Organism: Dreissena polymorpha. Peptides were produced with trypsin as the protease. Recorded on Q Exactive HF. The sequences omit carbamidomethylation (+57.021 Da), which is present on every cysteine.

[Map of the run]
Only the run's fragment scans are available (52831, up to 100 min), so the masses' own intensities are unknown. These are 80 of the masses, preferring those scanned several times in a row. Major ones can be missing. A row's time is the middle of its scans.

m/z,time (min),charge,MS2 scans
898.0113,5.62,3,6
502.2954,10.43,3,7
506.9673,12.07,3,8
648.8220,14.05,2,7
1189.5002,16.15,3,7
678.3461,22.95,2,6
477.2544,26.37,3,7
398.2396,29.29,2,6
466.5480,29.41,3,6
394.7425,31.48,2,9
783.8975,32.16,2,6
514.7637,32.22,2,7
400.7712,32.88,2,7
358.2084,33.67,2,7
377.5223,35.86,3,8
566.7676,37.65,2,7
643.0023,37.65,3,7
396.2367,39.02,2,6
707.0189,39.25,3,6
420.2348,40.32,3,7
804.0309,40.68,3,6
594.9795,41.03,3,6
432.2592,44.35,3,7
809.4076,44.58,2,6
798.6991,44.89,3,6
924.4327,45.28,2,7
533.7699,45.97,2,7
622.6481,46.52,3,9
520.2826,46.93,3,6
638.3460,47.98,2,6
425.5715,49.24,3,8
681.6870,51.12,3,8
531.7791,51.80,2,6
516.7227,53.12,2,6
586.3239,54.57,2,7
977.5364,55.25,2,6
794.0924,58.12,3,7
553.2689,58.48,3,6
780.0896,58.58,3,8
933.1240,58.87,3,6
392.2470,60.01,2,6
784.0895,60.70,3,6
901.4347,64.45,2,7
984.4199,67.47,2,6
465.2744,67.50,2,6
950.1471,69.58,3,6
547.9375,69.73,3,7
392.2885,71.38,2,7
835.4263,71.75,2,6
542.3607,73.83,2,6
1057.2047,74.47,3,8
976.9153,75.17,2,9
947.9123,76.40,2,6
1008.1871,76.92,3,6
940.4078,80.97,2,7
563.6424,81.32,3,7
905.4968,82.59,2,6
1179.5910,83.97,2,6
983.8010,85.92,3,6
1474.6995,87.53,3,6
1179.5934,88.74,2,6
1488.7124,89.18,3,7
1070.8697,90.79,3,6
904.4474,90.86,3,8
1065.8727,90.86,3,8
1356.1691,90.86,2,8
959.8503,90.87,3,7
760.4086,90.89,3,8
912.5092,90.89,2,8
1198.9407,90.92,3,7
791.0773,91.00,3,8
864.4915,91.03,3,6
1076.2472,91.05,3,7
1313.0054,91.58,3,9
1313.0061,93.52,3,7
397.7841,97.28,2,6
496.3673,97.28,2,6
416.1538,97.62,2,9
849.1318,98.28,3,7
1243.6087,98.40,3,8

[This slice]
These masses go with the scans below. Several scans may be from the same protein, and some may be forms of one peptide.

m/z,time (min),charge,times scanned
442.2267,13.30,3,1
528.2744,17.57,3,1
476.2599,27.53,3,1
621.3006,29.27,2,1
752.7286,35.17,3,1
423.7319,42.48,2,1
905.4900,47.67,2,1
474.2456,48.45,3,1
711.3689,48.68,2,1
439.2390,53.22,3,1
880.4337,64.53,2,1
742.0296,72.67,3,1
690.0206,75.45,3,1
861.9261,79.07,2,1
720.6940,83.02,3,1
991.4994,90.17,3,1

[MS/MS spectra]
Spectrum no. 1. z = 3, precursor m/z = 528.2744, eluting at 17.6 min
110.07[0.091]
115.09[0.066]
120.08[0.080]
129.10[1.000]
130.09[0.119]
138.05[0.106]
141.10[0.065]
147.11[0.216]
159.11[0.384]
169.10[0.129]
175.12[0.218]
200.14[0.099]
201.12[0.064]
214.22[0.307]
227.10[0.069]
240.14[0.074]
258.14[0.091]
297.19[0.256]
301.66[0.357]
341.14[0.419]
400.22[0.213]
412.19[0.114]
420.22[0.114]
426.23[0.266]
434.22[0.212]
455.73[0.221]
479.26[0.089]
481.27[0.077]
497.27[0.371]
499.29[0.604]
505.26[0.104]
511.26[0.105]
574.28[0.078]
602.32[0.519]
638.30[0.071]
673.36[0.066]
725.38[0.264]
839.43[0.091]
Peptide matches: {"AAKEVPENAAPAKEAS": "99%"}
Annotation: {"115.09": "a2", "240.14": "int AAP", "297.19": "int PAK", "301.66": "y6^2", "341.14": "int PEN", "400.22": "b4", "420.22": "b8^2", "426.23": "int PAKE", "434.22": "y4", "455.73": "b9^2", "481.27": "b5-H2O", "497.27": "int PAKEA", "499.29": "b5", "505.26": "y5", "602.32": "y6", "725.38": "b7", "839.43": "b8"}

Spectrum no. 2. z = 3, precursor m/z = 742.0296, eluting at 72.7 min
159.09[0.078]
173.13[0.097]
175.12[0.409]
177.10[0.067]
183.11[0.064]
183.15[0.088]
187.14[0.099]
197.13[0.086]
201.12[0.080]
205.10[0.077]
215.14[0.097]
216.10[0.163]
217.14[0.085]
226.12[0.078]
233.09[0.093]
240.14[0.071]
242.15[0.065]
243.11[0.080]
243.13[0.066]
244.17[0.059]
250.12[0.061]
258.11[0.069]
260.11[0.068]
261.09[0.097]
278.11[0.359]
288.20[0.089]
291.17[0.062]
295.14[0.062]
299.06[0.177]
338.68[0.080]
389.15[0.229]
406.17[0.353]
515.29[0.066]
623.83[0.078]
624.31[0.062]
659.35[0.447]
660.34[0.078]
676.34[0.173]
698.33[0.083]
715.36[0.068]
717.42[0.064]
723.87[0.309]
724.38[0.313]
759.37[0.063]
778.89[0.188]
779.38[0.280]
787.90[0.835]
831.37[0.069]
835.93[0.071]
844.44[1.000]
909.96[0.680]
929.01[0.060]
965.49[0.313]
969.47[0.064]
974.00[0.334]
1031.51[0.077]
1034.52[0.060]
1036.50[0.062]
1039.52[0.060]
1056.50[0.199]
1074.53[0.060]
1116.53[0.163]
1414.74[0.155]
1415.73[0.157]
Peptide matches: {"YNQMIQEAITALGDRNGSSR": "99%"}
Annotation: {"175.12": "y1", "187.14": "int IT-CO", "197.13": "int IT-H2O", "215.14": "int IT", "242.15": "int IQ", "243.11": "int NQ", "250.12": "a2", "258.11": "int QE", "260.11": "b2-H2O", "261.09": "b2-NH3", "278.11": "b2", "338.68": "y6^2", "389.15": "b3-NH3", "406.17": "b3", "623.83": "y12^2", "659.35": "y13^2", "676.34": "y6", "715.36": "y14-NH3^2", "723.87": "y14^2", "724.38": "y14^2 isotope", "778.89": "y15-H2O^2", "779.38": "y15-NH3^2", "787.90": "y15^2", "831.37": "y8-NH3", "835.93": "y16-NH3^2", "844.44": "y16^2", "909.96": "b16^2", "965.49": "y18-NH3^2", "974.00": "y18^2", "1116.53": "y11-NH3"}

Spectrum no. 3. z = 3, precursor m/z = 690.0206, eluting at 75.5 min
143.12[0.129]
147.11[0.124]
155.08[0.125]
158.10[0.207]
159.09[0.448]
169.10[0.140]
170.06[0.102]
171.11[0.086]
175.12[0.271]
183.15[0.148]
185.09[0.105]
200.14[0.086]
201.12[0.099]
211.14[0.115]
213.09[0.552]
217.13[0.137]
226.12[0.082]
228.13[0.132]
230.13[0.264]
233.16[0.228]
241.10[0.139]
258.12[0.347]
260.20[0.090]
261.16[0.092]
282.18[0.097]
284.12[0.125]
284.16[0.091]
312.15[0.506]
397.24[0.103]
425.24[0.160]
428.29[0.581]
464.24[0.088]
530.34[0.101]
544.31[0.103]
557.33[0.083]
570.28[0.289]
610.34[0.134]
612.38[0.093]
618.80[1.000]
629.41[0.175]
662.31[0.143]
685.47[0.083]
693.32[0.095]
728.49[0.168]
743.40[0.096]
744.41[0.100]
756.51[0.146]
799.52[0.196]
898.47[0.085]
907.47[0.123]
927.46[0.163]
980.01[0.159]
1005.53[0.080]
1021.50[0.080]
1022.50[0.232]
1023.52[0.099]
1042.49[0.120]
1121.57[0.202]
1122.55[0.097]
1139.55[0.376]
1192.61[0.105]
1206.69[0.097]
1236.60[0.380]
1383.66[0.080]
Peptide matches: {"LFPDVLFPPDSTEHQGLR": "90%"}
Annotation: {"175.12": "y1", "233.16": "a2", "261.16": "b2", "312.15": "int PDV", "425.24": "int PDVL", "464.24": "y8^2", "570.28": "y10^2", "610.34": "y5", "618.80": "y11^2", "927.46": "y8", "1042.49": "y9", "1139.55": "y10", "1236.60": "y11", "1383.66": "y12"}

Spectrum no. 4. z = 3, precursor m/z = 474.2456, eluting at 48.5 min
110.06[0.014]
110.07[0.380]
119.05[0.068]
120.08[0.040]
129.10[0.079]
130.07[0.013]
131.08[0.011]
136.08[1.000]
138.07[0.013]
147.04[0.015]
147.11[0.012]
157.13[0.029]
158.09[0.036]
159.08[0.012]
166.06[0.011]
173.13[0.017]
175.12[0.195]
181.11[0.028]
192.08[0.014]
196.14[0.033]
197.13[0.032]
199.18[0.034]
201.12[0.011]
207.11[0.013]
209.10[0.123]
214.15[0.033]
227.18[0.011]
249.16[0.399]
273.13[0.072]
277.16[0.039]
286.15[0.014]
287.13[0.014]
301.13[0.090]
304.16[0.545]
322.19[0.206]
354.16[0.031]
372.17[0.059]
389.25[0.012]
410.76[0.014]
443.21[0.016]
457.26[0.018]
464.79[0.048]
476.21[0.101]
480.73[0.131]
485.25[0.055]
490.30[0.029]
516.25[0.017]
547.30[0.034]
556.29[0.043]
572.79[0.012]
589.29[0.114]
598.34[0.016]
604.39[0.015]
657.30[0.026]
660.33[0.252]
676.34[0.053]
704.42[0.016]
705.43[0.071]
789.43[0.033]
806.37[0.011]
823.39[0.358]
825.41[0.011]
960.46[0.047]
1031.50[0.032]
Peptide matches: {"YILAHYAIGDER": "99%"}
Annotation: {"110.07": "imm H", "136.08": "imm Y", "158.09": "y1-NH3", "175.12": "y1", "181.11": "int AH-CO", "199.18": "int IL-CO", "209.10": "int AH", "227.18": "int IL", "249.16": "a2", "273.13": "int HY-CO", "277.16": "b2", "286.15": "y2-H2O", "287.13": "y2-NH3", "301.13": "int HY", "304.16": "y2", "322.19": "int LAH", "372.17": "int AHY", "443.21": "int AHYA", "476.21": "y4", "480.73": "y8^2", "485.25": "int LAHY", "516.25": "y9^2", "572.79": "y10^2", "589.29": "y5", "598.34": "b5", "660.33": "y6", "806.37": "y7-NH3", "823.39": "y7", "960.46": "y8", "1031.50": "y9"}

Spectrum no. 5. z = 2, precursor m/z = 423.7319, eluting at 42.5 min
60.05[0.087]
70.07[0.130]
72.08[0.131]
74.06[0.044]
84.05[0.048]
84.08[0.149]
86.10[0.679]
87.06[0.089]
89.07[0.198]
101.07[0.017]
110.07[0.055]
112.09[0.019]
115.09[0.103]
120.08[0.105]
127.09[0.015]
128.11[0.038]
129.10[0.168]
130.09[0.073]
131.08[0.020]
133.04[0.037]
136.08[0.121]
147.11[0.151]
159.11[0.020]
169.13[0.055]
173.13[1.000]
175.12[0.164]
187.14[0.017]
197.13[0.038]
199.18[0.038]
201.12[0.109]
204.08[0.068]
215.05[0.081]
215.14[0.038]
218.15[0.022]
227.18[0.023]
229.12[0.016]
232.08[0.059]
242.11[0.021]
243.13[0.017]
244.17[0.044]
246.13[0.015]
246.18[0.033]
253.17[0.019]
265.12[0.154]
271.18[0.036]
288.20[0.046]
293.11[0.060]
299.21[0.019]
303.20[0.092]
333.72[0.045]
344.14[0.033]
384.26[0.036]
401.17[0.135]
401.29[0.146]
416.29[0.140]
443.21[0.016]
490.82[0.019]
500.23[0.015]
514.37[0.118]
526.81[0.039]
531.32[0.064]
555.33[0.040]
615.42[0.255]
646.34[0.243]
Peptide matches: {"SLDDLGVK": "99%"}
Annotation: {"60.05": "a1", "72.08": "imm V", "84.08": "imm K-NH3", "86.10": "imm L/I", "129.10": "y1-H2O", "130.09": "y1-NH3", "147.11": "y1", "173.13": "a2", "201.12": "b2", "229.12": "int LD", "246.18": "y2", "303.20": "y3", "344.14": "int LDD", "401.17": "int DDLG", "416.29": "y4", "531.32": "y5", "646.34": "y6"}

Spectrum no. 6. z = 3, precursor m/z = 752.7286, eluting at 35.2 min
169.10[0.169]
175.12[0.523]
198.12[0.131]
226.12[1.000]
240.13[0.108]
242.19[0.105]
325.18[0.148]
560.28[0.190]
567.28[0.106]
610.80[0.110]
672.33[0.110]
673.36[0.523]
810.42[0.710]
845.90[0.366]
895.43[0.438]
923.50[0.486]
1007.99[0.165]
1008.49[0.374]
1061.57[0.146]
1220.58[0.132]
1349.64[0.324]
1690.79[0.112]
Peptide matches: {"IKPQVNQVECHLHLQQER": "99%"}
Annotation: {"175.12": "y1", "198.12": "int PQ-CO", "226.12": "int PQ", "242.19": "b2", "325.18": "int PQV", "560.28": "y4", "567.28": "int PQVNQ", "610.80": "y9^2", "672.33": "y16^3", "673.36": "y5", "810.42": "y6", "845.90": "y13^2", "895.43": "y14^2", "923.50": "y7", "1007.99": "y16^2", "1008.49": "y16^2 isotope", "1220.58": "y9", "1349.64": "y10", "1690.79": "y13"}

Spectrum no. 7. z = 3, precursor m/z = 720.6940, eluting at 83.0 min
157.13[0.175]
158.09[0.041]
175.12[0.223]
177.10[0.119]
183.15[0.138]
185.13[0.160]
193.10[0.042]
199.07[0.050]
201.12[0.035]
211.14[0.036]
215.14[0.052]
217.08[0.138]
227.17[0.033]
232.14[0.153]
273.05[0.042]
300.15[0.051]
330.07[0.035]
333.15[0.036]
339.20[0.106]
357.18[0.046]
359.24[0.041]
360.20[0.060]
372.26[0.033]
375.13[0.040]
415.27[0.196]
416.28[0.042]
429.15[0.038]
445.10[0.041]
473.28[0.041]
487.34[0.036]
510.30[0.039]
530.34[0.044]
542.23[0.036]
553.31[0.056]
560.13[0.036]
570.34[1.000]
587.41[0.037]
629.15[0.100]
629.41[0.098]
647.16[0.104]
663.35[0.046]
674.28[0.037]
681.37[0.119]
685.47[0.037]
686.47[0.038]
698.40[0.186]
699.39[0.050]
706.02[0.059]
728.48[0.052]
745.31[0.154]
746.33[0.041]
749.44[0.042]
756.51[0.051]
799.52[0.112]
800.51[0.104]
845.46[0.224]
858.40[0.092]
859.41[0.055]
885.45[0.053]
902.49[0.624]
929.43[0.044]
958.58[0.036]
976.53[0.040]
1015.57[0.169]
Peptide matches: {"ALDQMDALASEIGFQPLQGR": "99%"}
Annotation: {"157.13": "a2", "158.09": "y1-NH3", "175.12": "y1", "183.15": "int PL-CO", "185.13": "b2", "199.07": "int SE-H2O", "211.14": "int PL", "217.08": "int SE", "232.14": "y2", "300.15": "b3", "333.15": "int GFQ", "339.20": "int QPL", "357.18": "int LDQ", "360.20": "y3", "375.13": "int DQM", "473.28": "y4", "542.23": "b5-NH3", "553.31": "y5-NH3", "570.34": "y5", "674.28": "b6", "681.37": "y6-NH3", "698.40": "y6", "745.31": "b7", "845.46": "y7", "858.40": "b8", "885.45": "y8-NH3", "902.49": "y8", "929.43": "b9", "1015.57": "y9"}

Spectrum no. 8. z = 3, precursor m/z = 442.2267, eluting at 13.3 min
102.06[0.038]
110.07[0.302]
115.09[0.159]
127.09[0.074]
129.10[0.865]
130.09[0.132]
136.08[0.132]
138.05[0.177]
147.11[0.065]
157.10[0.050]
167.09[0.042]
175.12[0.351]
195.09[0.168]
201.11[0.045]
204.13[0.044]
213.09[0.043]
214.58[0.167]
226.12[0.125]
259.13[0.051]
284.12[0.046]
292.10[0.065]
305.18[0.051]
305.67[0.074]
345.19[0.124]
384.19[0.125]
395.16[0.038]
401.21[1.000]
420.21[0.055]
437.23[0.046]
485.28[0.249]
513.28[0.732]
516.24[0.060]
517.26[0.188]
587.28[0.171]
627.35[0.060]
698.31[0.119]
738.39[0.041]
Peptide matches: {"TSRPAPQADPER": "99%"}
Annotation: {"102.06": "imm E", "175.12": "y1", "201.11": "y3^2", "213.09": "int DP", "226.12": "int PQ", "284.12": "int ADP", "305.67": "b6^2", "345.19": "b3", "384.19": "y3-NH3", "401.21": "y3", "485.28": "a5", "513.28": "b5", "516.24": "y4", "587.28": "y5", "698.31": "y6-NH3", "738.39": "b7"}

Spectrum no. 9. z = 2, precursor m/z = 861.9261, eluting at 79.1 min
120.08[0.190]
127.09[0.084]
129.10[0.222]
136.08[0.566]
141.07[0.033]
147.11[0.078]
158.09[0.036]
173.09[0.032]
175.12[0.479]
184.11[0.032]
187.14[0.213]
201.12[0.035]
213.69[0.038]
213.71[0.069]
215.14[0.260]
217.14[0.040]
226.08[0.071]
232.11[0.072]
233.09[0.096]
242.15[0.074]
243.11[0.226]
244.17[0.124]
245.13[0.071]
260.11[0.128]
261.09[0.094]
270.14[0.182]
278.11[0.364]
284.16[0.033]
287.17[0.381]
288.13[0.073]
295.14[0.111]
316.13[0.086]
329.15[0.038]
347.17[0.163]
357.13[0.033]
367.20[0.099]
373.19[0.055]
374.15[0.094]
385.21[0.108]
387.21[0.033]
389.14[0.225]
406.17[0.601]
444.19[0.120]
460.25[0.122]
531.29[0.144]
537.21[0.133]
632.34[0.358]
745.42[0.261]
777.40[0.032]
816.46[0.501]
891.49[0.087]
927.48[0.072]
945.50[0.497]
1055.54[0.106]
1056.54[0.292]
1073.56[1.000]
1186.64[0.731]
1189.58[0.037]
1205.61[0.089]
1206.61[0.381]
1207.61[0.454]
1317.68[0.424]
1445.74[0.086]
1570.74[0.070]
Relative to scan 2, this peptide measures about 501.23 Da lighter. The peaks in common include that scan's b2, b3 and y1.
Peptide matches: {"YNQMIQEAITALGDR": "99%"}
Annotation: {"136.08": "imm Y", "158.09": "y1-NH3", "173.09": "int TA", "175.12": "y1", "187.14": "int IT-CO", "215.14": "int IT", "217.14": "int MI-CO", "242.15": "int IQ", "243.11": "int NQ", "245.13": "int MI", "260.11": "b2-H2O", "261.09": "b2-NH3", "278.11": "b2", "329.15": "int QEA", "347.17": "y3", "373.19": "int QMI", "374.15": "int NQM", "389.14": "b3-NH3", "406.17": "b3", "460.25": "y4", "531.29": "y5", "537.21": "b4", "632.34": "y6", "745.42": "y7", "816.46": "y8", "945.50": "y9", "1055.54": "y10-H2O", "1056.54": "y10-NH3", "1073.56": "y10", "1186.64": "y11", "1317.68": "y12", "1445.74": "y13"}

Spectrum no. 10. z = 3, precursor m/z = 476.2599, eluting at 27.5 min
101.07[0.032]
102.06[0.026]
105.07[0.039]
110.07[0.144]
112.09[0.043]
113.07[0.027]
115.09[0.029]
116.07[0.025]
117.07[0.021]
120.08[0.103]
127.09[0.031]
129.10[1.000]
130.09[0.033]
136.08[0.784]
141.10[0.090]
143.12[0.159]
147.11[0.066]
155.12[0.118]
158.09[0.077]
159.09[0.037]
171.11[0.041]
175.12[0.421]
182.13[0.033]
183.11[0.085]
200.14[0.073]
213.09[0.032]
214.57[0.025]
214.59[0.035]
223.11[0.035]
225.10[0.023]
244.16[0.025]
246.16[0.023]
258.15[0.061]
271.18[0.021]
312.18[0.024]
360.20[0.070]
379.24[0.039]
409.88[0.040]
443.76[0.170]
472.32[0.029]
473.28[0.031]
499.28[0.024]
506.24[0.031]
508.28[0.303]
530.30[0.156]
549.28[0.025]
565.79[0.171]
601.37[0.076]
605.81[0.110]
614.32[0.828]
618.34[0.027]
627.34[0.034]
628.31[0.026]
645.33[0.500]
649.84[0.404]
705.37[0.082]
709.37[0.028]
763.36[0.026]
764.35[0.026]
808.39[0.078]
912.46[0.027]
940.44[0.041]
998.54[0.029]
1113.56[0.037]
Peptide matches: {"KAPDEERELALR": "99%"}
Annotation: {"102.06": "imm E", "112.09": "imm R-NH3", "158.09": "y1-NH3", "175.12": "y1", "182.13": "b2-H2O", "183.11": "b2-NH3", "200.14": "b2", "213.09": "int PD", "271.18": "y2-NH3", "379.24": "y6^2", "409.88": "y10^3", "443.76": "y7^2", "499.28": "y8-H2O^2", "508.28": "y8^2", "565.79": "y9^2", "601.37": "y5", "605.81": "y10-NH3^2", "614.32": "y10^2", "649.84": "y11^2", "808.39": "b7-H2O", "1113.56": "y9-NH3"}

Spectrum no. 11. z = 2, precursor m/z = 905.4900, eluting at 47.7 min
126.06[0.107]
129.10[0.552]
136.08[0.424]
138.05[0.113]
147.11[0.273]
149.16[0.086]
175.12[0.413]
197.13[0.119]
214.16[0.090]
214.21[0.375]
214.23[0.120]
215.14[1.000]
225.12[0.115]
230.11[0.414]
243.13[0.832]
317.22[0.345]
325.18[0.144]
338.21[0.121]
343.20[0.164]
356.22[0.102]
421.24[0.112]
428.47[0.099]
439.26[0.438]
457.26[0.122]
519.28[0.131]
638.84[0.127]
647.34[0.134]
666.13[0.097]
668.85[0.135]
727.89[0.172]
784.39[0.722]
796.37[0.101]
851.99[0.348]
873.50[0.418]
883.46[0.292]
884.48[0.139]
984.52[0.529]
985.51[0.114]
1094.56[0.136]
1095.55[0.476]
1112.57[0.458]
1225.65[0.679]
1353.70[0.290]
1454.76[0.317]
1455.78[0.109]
Peptide matches: {"EILTQIQTVHQSDGIK": "99%"}
Annotation: {"129.10": "y1-H2O", "147.11": "y1", "215.14": "a2", "225.12": "b2-H2O", "230.11": "int TQ", "243.13": "b2", "317.22": "y3", "325.18": "int LTQ-H2O", "338.21": "b3-H2O", "343.20": "int LTQ", "356.22": "b3", "439.26": "b4-H2O", "457.26": "b4", "519.28": "y5", "647.34": "y6", "668.85": "y12-NH3^2", "727.89": "y13^2", "784.39": "y7", "883.46": "y8", "984.52": "y9", "1094.56": "y10-H2O", "1112.57": "y10", "1225.65": "y11", "1353.70": "y12", "1454.76": "y13"}

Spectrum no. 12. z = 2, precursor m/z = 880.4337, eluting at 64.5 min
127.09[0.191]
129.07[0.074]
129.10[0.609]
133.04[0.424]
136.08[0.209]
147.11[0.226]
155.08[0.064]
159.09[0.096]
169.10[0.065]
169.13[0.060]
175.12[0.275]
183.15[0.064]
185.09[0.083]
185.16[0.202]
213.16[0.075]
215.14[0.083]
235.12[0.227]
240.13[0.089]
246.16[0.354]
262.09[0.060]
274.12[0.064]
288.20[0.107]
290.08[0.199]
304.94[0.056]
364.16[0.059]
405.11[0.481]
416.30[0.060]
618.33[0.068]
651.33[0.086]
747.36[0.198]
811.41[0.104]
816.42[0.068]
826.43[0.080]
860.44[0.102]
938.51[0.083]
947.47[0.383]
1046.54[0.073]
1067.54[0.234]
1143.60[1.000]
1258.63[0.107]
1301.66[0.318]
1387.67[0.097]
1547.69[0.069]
Peptide matches: {"VLCEDPVSLEELNSR": "99%"}
Annotation: {"133.04": "imm C(cam)", "175.12": "y1", "185.16": "a2", "213.16": "b2", "405.11": "int CED", "618.33": "y5", "747.36": "y6", "860.44": "y7", "947.47": "y8", "1046.54": "y9", "1143.60": "y10", "1258.63": "y11", "1387.67": "y12", "1547.69": "y13"}

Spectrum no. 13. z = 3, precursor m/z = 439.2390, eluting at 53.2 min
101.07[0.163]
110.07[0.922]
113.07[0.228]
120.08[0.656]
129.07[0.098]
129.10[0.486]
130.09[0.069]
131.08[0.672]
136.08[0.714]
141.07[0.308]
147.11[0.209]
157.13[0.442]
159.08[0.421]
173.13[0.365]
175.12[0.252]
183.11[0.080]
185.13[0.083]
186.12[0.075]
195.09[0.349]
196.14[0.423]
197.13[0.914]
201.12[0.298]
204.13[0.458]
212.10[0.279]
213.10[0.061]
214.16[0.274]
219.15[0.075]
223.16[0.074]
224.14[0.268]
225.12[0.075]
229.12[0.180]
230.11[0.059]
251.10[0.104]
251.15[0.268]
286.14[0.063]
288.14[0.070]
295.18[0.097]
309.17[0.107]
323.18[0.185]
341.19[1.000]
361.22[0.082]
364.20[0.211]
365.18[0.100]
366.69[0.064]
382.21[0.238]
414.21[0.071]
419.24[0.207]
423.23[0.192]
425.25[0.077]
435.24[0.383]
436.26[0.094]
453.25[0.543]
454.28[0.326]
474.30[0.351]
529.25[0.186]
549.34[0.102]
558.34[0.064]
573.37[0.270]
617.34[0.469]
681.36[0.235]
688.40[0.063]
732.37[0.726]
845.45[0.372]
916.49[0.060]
Peptide matches: {"QLASALDYLHGK": "99%"}
Annotation: {"101.07": "a1", "110.07": "imm H", "129.10": "y1-H2O", "130.09": "y1-NH3", "131.08": "int AS-CO", "136.08": "imm Y", "141.07": "int AS-H2O", "147.11": "y1", "157.13": "int LA-CO", "159.08": "int AS", "185.13": "int LA", "186.12": "y2-H2O", "195.09": "int HG", "201.12": "int LD-CO", "204.13": "y2", "212.10": "int ASA-H2O", "214.16": "a2", "223.16": "int LH-CO", "224.14": "b2-H2O", "225.12": "b2-NH3", "229.12": "int LD", "230.11": "int ASA", "251.15": "int LH", "295.18": "b3-H2O", "309.17": "y5^2", "323.18": "y3-H2O", "341.19": "y3", "366.69": "y6^2", "382.21": "b4-H2O", "414.21": "int YLH", "423.23": "y7^2", "453.25": "b5-H2O", "454.28": "y4", "617.34": "y5", "681.36": "b7-H2O", "732.37": "y6", "845.45": "y7", "916.49": "y8"}

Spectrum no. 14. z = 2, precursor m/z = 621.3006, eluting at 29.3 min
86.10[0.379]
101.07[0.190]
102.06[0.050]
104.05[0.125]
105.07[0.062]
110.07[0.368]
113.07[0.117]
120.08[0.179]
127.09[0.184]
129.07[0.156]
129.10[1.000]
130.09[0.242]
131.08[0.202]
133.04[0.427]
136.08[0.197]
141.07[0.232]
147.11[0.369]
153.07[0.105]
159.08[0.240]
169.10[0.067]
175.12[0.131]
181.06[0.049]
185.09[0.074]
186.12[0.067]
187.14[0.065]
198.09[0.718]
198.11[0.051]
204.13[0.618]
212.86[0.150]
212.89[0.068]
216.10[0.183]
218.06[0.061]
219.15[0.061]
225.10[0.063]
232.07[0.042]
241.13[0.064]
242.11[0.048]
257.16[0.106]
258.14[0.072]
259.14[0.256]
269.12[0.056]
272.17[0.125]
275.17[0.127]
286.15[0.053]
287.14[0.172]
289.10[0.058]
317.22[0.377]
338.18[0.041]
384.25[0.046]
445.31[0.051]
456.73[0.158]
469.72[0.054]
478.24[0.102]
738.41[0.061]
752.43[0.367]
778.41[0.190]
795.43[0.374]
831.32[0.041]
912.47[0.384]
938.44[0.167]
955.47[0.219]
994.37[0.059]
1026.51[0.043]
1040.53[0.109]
Peptide matches: {"GTGACGSYK[Carbamyl]LGK": "55%", "anything else": "45%"}
Annotation: {"86.10": "imm L/I", "101.07": "int GA-CO", "129.07": "int GA", "129.10": "y1-H2O", "130.09": "y1-NH3", "131.08": "a2", "133.04": "imm C(cam)", "136.08": "imm Y", "141.07": "b2-H2O", "147.11": "y1", "159.08": "b2", "186.12": "y2-H2O", "198.09": "b3-H2O", "204.13": "y2", "216.10": "b3", "218.06": "int CG", "232.07": "int AC", "259.14": "a4", "269.12": "b4-H2O", "287.14": "b4", "289.10": "int GAC", "317.22": "y3", "469.72": "y8-NH3^2", "478.24": "y8^2", "738.41": "y6", "778.41": "y7-NH3", "795.43": "y7", "938.44": "y8-NH3", "955.47": "y8", "1026.51": "y9"}

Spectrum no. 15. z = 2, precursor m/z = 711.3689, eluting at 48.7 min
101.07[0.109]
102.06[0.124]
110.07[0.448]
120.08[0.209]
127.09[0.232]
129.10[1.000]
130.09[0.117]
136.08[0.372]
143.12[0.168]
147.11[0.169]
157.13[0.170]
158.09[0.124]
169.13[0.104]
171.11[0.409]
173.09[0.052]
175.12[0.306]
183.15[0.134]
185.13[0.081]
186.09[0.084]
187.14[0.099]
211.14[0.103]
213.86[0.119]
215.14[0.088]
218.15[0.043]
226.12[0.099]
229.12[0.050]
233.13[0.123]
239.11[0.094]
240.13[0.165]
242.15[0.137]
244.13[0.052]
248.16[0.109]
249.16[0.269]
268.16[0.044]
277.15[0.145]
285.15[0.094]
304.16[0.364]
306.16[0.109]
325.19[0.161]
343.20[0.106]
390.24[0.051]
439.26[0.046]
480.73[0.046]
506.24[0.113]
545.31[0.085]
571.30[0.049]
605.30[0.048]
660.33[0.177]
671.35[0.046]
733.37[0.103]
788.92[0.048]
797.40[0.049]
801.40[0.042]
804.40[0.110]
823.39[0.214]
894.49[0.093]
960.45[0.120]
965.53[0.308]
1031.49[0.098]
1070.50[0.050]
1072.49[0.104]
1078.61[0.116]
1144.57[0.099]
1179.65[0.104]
Peptide matches: {"YILAHYAIGDER as its M+1 isotope": "99%"}
Annotation: {"102.06": "imm E", "110.07": "imm H", "136.08": "imm Y", "158.09": "y1-NH3", "175.12": "y1", "242.15": "int AIG", "249.16": "a2", "277.15": "b2", "304.16": "y2", "390.24": "b3", "480.73": "y8^2", "660.33": "y6", "823.39": "y7", "960.45": "y8", "1031.49": "y9", "1144.57": "y10"}

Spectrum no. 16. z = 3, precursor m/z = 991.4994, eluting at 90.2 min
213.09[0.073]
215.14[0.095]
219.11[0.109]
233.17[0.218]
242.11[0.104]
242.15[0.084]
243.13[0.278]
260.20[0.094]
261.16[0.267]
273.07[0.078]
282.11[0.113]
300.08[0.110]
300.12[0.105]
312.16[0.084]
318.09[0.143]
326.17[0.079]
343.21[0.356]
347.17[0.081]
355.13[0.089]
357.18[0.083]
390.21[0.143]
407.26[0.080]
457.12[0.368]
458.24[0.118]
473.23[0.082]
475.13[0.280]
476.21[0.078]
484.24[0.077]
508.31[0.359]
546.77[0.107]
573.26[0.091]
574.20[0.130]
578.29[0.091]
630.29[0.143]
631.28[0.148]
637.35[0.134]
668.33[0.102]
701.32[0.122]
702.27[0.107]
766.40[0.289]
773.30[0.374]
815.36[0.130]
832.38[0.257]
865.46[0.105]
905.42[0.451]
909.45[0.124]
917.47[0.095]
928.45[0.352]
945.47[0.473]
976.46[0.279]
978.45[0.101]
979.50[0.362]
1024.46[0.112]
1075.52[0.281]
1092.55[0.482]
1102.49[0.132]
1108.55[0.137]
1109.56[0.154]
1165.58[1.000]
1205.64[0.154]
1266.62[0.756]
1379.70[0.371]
Peptide matches: {"FAQENELLFLETSALTGENVEETFLK": "99%"}
Annotation: {"215.14": "int LT", "219.11": "b2", "233.17": "int LF-CO", "243.13": "int EL", "260.20": "y2", "261.16": "int LF", "347.17": "b3", "357.18": "int NEL", "390.21": "int FLE", "407.26": "y3", "476.21": "b4", "508.31": "y4", "637.35": "y5", "702.27": "b6-NH3", "766.40": "y6", "815.36": "b7-NH3", "832.38": "b7", "865.46": "y7", "917.47": "a8", "928.45": "b8-NH3", "945.47": "b8", "979.50": "y8", "1075.52": "b9-NH3", "1092.55": "b9", "1108.55": "y9", "1165.58": "y10", "1205.64": "b10", "1266.62": "y11", "1379.70": "y12"}

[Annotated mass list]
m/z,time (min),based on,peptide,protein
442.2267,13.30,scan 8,TSRPAPQADPER,non-specific serine/threonine protein kinase (A0A9D4K0U8)
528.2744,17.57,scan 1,AAKEVPENAAPAKEAS,H15 domain-containing protein (A0A9D4S571)
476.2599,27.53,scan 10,KAPDEERELALR,non-specific serine/threonine protein kinase (A0A9D4K0U8)
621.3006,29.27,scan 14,GTGACGSYK[Carbamyl]LGK (uncertain),"H15 domain-containing protein (A0A9D4S571), if the peptide is right"
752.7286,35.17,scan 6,IKPQVNQVECHLHLQQER,NADP-dependent oxidoreductase domain-containing protein (A0A9D4S3C2)
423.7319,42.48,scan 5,SLDDLGVK,NADP-dependent oxidoreductase domain-containing protein (A0A9D4S3C2)
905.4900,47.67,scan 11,EILTQIQTVHQSDGIK,Translin (A0A9D4EB35)
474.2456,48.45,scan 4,YILAHYAIGDER,H15 domain-containing protein (A0A9D4S571)
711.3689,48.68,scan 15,YILAHYAIGDER as its M+1 isotope,H15 domain-containing protein (A0A9D4S571)
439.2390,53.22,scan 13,QLASALDYLHGK,non-specific serine/threonine protein kinase (A0A9D4K0U8)
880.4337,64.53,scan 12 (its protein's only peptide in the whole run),VLCEDPVSLEELNSR,Rho GTPase-activating protein 7 (A0A9D4KHH2) (rests on one peptide)
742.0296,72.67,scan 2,YNQMIQEAITALGDRNGSSR,H15 domain-containing protein (A0A9D4S571)
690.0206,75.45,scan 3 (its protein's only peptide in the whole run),LFPDVLFPPDSTEHQGLR,Stress-activated protein kinase JNK (A0A9D4RIJ2) (rests on one peptide)
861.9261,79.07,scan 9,YNQMIQEAITALGDR,H15 domain-containing protein (A0A9D4S571)
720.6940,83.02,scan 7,ALDQMDALASEIGFQPLQGR,CYTH domain-containing protein (A0A9D4E7V0)
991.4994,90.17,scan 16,FAQENELLFLETSALTGENVEETFLK,small monomeric GTPase (A0A9D4FEP2)

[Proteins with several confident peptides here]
- Scans 1, 2, 4, 9 and 15: 4 peptides of H15 domain-containing protein (DPMN_015106, A0A9D4S571). These scans cover residues 72-91, 97-108 and 276-291 of its 291 residues. Scan 14 may belong here too.
- Scans 5 and 6: 2 peptides of NADP-dependent oxidoreductase domain-containing protein (DPMN_014309, A0A9D4S3C2). These scans cover residues 100-107 and 180-197 of its 322 residues.
- Scans 8, 10 and 13: 3 peptides of non-specific serine/threonine protein kinase (DPMN_129770, A0A9D4K0U8). These scans cover residues 42-53, 116-127 and 348-359 of its 428 residues.